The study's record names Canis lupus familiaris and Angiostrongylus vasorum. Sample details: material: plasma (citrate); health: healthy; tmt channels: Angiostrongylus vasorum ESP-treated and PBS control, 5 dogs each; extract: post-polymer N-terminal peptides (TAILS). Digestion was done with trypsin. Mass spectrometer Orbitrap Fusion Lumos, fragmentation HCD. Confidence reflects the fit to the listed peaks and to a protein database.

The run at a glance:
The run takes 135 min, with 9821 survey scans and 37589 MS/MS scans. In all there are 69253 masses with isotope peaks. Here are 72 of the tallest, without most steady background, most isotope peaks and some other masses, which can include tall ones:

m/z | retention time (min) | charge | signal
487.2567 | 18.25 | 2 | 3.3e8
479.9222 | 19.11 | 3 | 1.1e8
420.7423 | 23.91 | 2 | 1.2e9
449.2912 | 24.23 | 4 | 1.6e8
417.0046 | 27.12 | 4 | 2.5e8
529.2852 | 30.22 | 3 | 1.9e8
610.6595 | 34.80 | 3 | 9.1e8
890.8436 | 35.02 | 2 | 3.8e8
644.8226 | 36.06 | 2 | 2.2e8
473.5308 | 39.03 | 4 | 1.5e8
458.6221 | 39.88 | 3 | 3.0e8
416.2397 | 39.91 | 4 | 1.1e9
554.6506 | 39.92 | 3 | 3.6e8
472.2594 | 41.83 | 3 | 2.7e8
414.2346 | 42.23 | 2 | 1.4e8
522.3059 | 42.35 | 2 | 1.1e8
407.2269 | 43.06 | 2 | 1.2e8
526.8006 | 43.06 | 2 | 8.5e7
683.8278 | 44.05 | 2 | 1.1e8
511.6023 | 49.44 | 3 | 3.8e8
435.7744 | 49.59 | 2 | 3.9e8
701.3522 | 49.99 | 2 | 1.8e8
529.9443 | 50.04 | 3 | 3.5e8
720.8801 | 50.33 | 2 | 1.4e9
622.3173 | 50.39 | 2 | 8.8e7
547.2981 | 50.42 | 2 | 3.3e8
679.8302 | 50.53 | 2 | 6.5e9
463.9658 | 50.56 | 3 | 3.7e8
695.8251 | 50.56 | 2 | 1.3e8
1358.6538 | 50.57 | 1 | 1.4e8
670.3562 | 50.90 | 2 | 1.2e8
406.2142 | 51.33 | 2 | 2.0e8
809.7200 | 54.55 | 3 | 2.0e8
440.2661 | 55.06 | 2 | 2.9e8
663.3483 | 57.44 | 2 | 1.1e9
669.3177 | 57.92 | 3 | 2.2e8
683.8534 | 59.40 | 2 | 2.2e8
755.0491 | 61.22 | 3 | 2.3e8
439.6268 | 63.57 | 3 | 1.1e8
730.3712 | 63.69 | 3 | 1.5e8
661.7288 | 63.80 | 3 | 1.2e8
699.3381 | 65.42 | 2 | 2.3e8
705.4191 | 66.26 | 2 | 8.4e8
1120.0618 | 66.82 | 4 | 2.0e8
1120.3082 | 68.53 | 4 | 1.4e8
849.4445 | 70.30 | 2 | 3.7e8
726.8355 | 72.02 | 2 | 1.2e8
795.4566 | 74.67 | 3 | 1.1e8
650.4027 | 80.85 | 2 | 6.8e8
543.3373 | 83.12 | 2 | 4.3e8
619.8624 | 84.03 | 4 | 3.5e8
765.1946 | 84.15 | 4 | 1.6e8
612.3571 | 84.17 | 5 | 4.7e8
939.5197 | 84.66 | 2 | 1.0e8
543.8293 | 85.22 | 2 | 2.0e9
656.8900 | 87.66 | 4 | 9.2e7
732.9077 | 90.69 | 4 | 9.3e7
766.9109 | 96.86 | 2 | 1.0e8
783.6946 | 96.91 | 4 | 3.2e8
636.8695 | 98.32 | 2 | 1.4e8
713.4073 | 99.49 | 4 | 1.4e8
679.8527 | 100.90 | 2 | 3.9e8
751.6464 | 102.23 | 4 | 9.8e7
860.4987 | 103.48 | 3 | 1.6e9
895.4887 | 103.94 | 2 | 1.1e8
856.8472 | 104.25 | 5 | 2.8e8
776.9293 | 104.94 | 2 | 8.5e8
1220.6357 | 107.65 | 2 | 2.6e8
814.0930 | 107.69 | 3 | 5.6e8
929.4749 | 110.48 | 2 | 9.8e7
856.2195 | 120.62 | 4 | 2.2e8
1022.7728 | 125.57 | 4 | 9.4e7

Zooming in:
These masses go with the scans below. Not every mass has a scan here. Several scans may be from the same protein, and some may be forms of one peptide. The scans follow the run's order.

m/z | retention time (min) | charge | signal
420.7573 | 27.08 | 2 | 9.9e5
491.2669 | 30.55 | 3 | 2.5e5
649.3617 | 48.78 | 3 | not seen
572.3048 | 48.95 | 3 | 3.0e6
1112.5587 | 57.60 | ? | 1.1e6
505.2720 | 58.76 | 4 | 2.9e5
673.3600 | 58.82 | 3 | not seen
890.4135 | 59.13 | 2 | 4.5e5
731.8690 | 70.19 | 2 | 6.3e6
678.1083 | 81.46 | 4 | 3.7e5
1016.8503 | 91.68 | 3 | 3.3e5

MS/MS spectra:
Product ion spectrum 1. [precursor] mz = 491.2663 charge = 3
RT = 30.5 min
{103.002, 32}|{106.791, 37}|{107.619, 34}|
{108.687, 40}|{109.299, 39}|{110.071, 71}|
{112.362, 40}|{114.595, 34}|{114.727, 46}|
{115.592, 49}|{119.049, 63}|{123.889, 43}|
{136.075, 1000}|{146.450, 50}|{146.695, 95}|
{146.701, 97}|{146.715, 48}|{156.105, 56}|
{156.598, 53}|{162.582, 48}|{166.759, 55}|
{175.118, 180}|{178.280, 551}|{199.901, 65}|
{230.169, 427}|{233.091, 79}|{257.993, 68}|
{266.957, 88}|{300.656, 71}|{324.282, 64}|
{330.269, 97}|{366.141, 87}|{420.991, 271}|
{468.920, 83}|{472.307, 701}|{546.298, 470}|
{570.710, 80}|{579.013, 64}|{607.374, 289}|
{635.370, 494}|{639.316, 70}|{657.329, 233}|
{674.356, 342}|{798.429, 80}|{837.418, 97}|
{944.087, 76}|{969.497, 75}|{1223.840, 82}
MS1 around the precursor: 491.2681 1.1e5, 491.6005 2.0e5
Candidate sequences:
* K(tmt)NYYQGQSVR - more likely than not, 80%
* other - less likely, 20%
Protein: Complement factor H (CFH, A0A8C0S2A6, Canis lupus), if the peptide is right
Fragment annotation: 136.075: Y immonium, 472.307: b2+, 635.370: b3+, 546.298: y5+, 230.169: cleaved tag, 674.356: y6+, 607.374: a3+, 657.329: y6-NH3+, 175.118: y1+, 837.418: y7+, 330.269: a1+, 798.429: b4+

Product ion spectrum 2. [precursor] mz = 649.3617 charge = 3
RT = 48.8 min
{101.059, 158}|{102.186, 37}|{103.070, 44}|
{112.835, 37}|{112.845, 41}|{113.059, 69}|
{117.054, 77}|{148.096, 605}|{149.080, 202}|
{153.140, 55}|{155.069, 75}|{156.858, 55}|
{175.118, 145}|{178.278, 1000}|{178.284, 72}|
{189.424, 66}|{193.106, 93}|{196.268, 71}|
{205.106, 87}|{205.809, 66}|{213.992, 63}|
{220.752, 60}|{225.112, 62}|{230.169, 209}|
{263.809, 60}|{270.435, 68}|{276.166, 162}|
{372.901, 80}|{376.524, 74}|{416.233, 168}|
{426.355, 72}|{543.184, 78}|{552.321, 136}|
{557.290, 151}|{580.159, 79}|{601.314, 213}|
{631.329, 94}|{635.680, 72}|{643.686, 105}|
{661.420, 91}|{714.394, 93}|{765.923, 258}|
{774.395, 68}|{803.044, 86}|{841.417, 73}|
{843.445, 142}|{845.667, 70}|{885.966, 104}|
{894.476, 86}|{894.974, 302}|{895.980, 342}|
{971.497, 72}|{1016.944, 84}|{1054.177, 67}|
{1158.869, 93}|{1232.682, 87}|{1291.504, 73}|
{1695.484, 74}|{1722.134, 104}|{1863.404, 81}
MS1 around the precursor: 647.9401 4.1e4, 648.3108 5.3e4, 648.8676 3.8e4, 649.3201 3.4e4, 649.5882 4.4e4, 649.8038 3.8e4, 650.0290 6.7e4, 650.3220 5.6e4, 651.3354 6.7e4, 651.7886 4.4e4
Candidate sequences:
* (tmt)-ADANLEAGNVK(tmt)ETR - almost certain, 99%
Protein: Fibrillin-1 (FBN1, A0A8C0T391, Canis lupus)
Fragment annotation: 765.923: y12++, 601.314: b4+, 230.169: cleaved tag, 416.233: b2+, 276.166: y2+, 175.118: y1+, 843.445: b6+, 552.321: y8++, 643.686: parent-NH3+++, 714.394: b5+, 1232.682: y9+, 971.497: b8+

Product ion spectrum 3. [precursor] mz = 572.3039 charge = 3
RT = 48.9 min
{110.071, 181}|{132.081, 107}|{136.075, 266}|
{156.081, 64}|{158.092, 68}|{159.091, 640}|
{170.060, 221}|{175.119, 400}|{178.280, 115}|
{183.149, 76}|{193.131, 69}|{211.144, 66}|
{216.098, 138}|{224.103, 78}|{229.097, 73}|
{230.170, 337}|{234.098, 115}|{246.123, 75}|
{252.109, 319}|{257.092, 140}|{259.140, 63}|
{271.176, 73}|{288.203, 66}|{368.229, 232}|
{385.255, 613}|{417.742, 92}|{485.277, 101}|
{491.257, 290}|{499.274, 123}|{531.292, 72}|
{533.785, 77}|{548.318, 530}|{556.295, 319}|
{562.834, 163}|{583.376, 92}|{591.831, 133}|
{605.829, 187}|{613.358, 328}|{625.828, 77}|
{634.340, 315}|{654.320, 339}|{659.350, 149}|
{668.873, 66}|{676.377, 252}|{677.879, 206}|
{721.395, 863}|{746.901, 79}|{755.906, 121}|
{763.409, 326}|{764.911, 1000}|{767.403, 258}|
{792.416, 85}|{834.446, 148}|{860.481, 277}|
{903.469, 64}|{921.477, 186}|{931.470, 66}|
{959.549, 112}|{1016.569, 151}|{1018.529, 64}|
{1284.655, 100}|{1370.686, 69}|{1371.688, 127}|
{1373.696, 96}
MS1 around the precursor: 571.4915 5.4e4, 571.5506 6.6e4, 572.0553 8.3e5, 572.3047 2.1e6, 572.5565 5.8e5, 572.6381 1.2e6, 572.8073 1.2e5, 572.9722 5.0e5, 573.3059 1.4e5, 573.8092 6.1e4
Candidate sequences:
* WSSETK(tmt)LYSQTR - almost certain, 99%
Protein: Complement factor H (CFH, A0A8C0S2A6, Canis lupus)
Fragment annotation: 764.911: y11++, 721.395: y10++, 159.091: W immonium, 175.119: y1+, 654.320: y5+, 230.170: cleaved tag, 613.358: y8++, 491.257: y4+, 136.075: Y immonium, 767.403: y6+, 677.879: y9++, 562.834: y7++, 216.098: int. SQ, 755.906: y11-H2O++, 246.123: a2+, 531.292: b7++, 158.092: y1-NH3+, 668.873: y9-H2O++, 931.470: b6-NH3+, 259.140: y2-NH3+

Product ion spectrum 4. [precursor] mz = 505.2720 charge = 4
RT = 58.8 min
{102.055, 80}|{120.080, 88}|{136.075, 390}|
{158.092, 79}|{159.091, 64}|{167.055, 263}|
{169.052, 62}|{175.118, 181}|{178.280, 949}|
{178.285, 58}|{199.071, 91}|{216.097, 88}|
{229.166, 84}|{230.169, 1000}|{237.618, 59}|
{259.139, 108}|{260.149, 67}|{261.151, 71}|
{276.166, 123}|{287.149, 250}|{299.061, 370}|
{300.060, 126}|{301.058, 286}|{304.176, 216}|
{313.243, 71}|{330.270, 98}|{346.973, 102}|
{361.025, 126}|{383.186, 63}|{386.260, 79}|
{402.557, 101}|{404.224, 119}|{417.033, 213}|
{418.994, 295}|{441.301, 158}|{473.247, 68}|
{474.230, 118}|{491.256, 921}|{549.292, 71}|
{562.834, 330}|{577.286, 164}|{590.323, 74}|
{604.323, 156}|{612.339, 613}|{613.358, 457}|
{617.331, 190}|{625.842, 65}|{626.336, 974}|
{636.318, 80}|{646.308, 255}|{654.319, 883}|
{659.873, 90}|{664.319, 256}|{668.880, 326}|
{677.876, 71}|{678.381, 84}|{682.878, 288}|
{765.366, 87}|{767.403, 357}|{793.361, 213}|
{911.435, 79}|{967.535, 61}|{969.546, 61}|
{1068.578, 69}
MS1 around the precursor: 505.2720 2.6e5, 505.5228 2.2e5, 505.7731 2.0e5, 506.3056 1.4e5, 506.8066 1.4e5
Compared with scan 3, the neutral mass is about 303.17 Da heavier. Recurring here: that scan's y1+, y4+, y5+, y6+, y7++, y8++ and y9++. Moved by the same mass, divided by the ion's charge: that scan's b7++ to 682.878 (b9++ here).
Candidate sequences:
* FRWSSETK(tmt)LYSQTR - almost certain, 99%
Protein: Complement factor H (CFH, A0A8C0S2A6, Canis lupus)
Fragment annotation: 230.169: cleaved tag, 626.336: b8++, 491.256: y4+, 654.319: y5+, 613.358: y8++, 136.075: Y immonium, 767.403: y6+, 562.834: y7++, 682.878: b9++, 664.319: b5+, 646.308: b5-H2O+, 287.149: b2-NH3+, 304.176: b2+, 793.361: b6+, 617.331: b8-H2O++, 175.118: y1+, 577.286: b4+, 276.166: y2+, 404.224: y3+, 474.230: y4-NH3+, 259.139: y2-NH3+, 120.080: F immonium, 216.097: int. SQ, 765.366: a6+, 678.381: y9++ 13C, 102.055: E immonium, 158.092: y1-NH3+, 677.876: y9++, 549.292: a4+, 473.247: y4-H2O+, 159.091: W immonium, 237.618: y4-NH3++

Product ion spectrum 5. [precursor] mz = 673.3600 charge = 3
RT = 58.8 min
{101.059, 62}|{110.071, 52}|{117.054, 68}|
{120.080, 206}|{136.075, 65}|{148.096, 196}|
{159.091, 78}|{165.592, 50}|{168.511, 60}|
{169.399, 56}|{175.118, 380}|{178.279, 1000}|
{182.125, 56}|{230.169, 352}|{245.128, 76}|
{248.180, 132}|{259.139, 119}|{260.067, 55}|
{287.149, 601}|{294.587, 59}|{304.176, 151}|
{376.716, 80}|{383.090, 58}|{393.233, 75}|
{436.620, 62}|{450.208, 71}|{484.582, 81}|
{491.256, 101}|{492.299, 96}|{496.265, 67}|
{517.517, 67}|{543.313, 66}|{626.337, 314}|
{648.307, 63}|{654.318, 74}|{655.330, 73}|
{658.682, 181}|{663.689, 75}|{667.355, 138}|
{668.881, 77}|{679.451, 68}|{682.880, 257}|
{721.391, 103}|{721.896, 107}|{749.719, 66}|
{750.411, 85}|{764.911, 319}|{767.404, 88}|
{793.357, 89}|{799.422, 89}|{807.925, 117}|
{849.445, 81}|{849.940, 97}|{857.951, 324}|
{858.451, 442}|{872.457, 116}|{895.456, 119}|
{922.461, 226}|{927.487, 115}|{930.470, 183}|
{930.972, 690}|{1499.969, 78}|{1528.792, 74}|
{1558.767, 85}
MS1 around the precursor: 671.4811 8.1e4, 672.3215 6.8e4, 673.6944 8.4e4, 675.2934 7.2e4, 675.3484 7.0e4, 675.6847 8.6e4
Same neutral mass as scan 4, in a different charge state and at about the same time. Recurring here: scan 4's b2+, b6+, b8++, b9++, y1+, y4+, y5+ and y6+.
Candidate sequences:
* FRWSSETK(tmt)LYSQTR - almost certain, 99%
Protein: Complement factor H (CFH, A0A8C0S2A6, Canis lupus)
Fragment annotation: 287.149: b2-NH3+, 858.451: y12++ 13C, 175.118: y1+, 230.169: cleaved tag, 857.951: y12++, 764.911: y11++, 626.337: b8++, 682.880: b9++, 120.080: F immonium, 304.176: b2+, 667.355: parent-H2O+++, 259.139: y2-NH3+, 807.925: b11++, 927.487: y13-NH3++, 721.896: y10++ 13C, 721.391: y10++, 491.256: y4+, 849.940: y12-NH3++ 13C, 799.422: b11-NH3++, 793.357: b6+, 767.404: y6+, 849.445: y12-NH3++, 159.091: W immonium, 668.881: y9-H2O++, 654.318: y5+, 1528.792: y11+, 136.075: Y immonium

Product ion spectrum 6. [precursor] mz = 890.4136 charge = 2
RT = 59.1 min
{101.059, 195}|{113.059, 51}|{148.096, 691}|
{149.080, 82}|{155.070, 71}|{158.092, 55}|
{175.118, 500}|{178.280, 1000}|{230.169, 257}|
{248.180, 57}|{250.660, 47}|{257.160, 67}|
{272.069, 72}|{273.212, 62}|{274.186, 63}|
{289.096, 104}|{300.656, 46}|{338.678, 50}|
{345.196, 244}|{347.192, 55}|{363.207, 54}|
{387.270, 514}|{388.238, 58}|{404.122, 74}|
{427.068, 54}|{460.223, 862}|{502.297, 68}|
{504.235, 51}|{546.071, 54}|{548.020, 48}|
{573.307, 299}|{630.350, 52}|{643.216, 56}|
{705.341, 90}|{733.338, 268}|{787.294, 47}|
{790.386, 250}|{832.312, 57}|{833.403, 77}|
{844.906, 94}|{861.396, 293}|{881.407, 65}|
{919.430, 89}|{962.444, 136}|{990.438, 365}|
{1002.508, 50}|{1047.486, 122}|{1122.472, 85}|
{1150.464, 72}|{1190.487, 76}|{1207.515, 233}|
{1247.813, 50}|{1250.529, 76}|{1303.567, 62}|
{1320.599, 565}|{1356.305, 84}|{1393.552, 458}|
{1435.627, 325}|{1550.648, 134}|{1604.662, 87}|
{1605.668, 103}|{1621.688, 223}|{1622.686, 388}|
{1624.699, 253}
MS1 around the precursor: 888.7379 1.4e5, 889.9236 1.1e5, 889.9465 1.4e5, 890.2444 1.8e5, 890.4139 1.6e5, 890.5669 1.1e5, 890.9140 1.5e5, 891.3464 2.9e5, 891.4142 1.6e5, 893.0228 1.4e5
Candidate sequences:
* (tmt)-DDLC(cam)QEC(cam)QDIVR - almost certain, 99%
Protein: Pulmonary surfactant-associated protein B (SFTPB, P17129, Canis lupus)
Fragment annotation: 460.223: b2+, 1320.599: y10+, 387.270: y3+, 175.118: y1+, 1393.552: b9+, 990.438: b6+, 1435.627: y11+, 573.307: b3+, 861.396: b5+, 733.338: b4+, 230.169: cleaved tag, 790.386: y6+, 345.196: b1+, 1207.515: y9+, 962.444: a6+, 1047.486: y8+, 289.096: int. C(cam)Q, 705.341: a4+, 919.430: y7+, 1122.472: a7+, 833.403: a5+, 1190.487: y9-NH3+, 404.122: int. C(cam)QD, 1150.464: b7+, 502.297: y4+, 257.160: y2-NH3+, 881.407: parent-H2O++, 274.186: y2+, 1303.567: y10-NH3+, 158.092: y1-NH3+, 630.350: y5+

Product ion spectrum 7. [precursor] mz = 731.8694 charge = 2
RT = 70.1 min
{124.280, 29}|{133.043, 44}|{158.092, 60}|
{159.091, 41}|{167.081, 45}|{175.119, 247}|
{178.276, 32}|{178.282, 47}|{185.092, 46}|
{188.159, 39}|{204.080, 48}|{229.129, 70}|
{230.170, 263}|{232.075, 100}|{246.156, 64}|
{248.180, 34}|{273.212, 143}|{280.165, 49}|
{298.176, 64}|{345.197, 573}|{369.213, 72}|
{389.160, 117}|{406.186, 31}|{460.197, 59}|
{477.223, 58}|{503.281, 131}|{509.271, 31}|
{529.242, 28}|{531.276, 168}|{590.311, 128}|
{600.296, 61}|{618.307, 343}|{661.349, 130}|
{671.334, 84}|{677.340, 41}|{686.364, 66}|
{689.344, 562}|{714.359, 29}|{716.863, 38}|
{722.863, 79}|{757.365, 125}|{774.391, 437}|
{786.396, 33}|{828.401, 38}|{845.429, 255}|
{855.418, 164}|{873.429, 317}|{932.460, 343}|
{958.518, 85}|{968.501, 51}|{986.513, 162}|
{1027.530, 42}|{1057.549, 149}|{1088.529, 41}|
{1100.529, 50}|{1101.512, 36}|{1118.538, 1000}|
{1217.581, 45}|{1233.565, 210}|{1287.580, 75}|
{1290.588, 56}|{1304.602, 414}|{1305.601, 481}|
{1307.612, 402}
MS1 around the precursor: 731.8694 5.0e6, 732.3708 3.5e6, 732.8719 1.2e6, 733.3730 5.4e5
Candidate sequences:
* (tmt)-DWSAPSLAC(cam)AR - almost certain, 99%
Protein: Pulmonary surfactant-associated protein B (SFTPB, P17129, Canis lupus)
Fragment annotation: 1118.538: y10+, 345.197: b1+, 689.344: b4+, 774.391: y7+, 618.307: b3+, 932.460: y9+, 873.429: b6+, 230.170: cleaved tag, 845.429: y8+, 175.119: y1+, 531.276: b2+, 855.418: b6-H2O+, 986.513: b7+, 1057.549: b8+, 503.281: a2+, 661.349: a4+, 590.311: y5+, 757.365: y7-NH3+, 389.160: y3-NH3+, 232.075: int. AC(cam), 958.518: a7+, 671.334: b4-H2O+, 722.863: parent-H2O++, 369.213: int. APSL, 229.129: y2-NH3+, 246.156: y2+, 298.176: int. PSL, 600.296: b3-H2O+, 158.092: y1-NH3+, 460.197: y4-NH3+, 477.223: y4+, 968.501: b7-H2O+, 1100.529: y10-H2O+, 280.165: int. PSL-H2O, 204.080: int. AC(cam)-CO, 185.092: int. PS, 1217.581: b9+, 167.081: int. PS-H2O, 133.043: C(cam) immonium, 677.340: y6+, 159.091: W immonium, 828.401: y8-NH3+, 1101.512: y10-NH3+, 786.396: b5+, 406.186: y3+, 529.242: int. PSLAC(cam)

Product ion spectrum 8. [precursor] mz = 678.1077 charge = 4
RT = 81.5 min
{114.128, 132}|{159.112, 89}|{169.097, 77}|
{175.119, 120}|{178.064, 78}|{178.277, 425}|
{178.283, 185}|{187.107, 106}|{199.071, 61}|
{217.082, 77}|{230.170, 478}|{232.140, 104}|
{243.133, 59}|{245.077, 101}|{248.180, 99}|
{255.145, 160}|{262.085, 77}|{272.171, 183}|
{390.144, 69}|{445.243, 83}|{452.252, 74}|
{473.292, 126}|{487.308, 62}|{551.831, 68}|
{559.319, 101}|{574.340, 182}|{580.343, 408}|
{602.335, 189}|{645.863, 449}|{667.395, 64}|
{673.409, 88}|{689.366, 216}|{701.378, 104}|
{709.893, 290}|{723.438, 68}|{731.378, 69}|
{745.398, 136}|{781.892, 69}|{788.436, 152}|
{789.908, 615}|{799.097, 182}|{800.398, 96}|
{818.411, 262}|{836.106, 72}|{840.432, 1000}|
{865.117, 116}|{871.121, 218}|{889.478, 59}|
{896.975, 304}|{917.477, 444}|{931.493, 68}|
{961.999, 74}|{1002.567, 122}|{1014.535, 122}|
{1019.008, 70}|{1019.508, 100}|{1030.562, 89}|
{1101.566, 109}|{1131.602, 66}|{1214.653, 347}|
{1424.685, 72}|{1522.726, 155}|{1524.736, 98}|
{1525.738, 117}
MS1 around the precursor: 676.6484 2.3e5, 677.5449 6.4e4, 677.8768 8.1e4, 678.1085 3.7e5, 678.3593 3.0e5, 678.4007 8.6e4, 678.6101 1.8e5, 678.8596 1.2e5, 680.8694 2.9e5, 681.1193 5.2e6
Candidate sequences:
* VSEK(tmt)DEITC(cam)QMGK(tmt)WSSLPR - almost certain, 99%
Protein: Complement factor H (CFH, A0A8C0S2A6, Canis lupus)
Fragment annotation: 840.432: y12++, 789.908: y11++, 230.170: cleaved tag, 645.863: y9++, 917.477: b6+, 580.343: y8++, 896.975: y13++, 709.893: y10++, 689.366: int. SEK(tmt)D, 602.335: int. EK(tmt)D, 272.171: y2+, 574.340: int. SEK(tmt), 255.145: y2-NH3+, 788.436: b5+, 745.398: y6+, 473.292: int. K(tmt)D, 1002.567: a7+, 175.119: y1+, 187.107: b2+, 701.378: y10-NH3++, 245.077: int. DE, 559.319: y5+, 1019.508: y15++ 13C, 1030.562: b7+, 159.112: a2+, 673.409: b4+, 217.082: int. SE, 169.097: b2-H2O+, 262.085: int. TC(cam), 1019.008: y15++, 390.144: int. TC(cam)Q, 731.378: int. EK(tmt)DE, 551.831: y7++, 1131.602: b8+, 487.308: int. EK(tmt), 199.071: int. SE-H2O, 889.478: a6+, 243.133: int. EI

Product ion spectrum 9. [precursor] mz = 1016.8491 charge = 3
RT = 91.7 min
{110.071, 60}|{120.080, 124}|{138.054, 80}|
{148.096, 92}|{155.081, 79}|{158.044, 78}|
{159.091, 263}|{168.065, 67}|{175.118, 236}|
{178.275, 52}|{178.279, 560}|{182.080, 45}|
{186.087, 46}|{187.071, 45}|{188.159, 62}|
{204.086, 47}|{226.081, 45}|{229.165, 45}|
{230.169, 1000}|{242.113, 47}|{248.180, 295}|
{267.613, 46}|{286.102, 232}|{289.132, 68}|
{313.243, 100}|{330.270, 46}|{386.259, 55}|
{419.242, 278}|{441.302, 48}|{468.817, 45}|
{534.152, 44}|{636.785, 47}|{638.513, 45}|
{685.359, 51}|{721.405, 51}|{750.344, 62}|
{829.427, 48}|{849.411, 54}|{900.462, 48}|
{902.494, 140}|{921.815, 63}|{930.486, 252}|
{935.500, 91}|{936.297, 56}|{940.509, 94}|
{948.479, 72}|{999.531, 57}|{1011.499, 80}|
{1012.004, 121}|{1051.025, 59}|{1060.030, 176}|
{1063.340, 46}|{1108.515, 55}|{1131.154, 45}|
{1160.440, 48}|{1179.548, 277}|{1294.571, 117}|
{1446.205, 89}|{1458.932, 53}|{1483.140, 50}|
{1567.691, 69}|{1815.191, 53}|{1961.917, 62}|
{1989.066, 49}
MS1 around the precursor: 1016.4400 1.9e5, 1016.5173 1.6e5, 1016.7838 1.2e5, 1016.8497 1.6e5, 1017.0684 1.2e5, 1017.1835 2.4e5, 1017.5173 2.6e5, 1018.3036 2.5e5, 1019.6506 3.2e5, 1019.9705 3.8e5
Candidate sequences:
* (tmt)-GQWTK(succ)PPK(tmt)C(cam)LDAC(cam)VVSEDIMR - highly likely, 90%
Protein: Complement factor H (CFH, A0A8C0S2A6, Canis lupus)
Fragment annotation: 230.169: cleaved tag, 419.242: y3+, 1179.548: y10+, 159.091: W immonium, 930.486: b5+, 175.118: y1+, 1060.030: y16++, 902.494: a5+, 1012.004: y15++ 13C, 1294.571: y11+, 940.509: int. PPK(tmt)C(cam)LD, 935.500: b11++, 1011.499: y15++, 948.479: y8+, 1567.691: y13+, 289.132: y2-NH3+, 750.344: y6+, 1051.025: b13++, 1108.515: y9+, 849.411: y7+

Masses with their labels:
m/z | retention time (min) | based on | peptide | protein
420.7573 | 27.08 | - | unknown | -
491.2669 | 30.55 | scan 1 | K(tmt)NYYQGQSVR (uncertain) | CFH, if the peptide is right
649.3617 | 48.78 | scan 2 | (tmt)-ADANLEAGNVK(tmt)ETR | FBN1
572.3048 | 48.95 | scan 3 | WSSETK(tmt)LYSQTR | CFH
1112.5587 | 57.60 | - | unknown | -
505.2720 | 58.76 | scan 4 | FRWSSETK(tmt)LYSQTR | CFH
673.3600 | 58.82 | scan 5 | FRWSSETK(tmt)LYSQTR | CFH
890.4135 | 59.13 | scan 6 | (tmt)-DDLC(cam)QEC(cam)QDIVR | SFTPB
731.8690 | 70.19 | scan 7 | (tmt)-DWSAPSLAC(cam)AR | SFTPB
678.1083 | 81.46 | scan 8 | VSEK(tmt)DEITC(cam)QMGK(tmt)WSSLPR | CFH
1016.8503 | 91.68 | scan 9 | (tmt)-GQWTK(succ)PPK(tmt)C(cam)LDAC(cam)VVSEDIMR | CFH

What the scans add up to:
- Scans 3, 4, 5, 8 and 9: 4 peptides of Complement factor H (CFH, A0A8C0S2A6, Canis lupus). These scans cover residues 911-929, 1159-1179 and 1185-1198 of its 1233 residues. Scan 1 may belong here too.
- Scans 6 and 7: 2 peptides of Pulmonary surfactant-associated protein B (SFTPB, P17129, Canis lupus). These scans cover residues 17-27 and 59-70 of its 363 residues.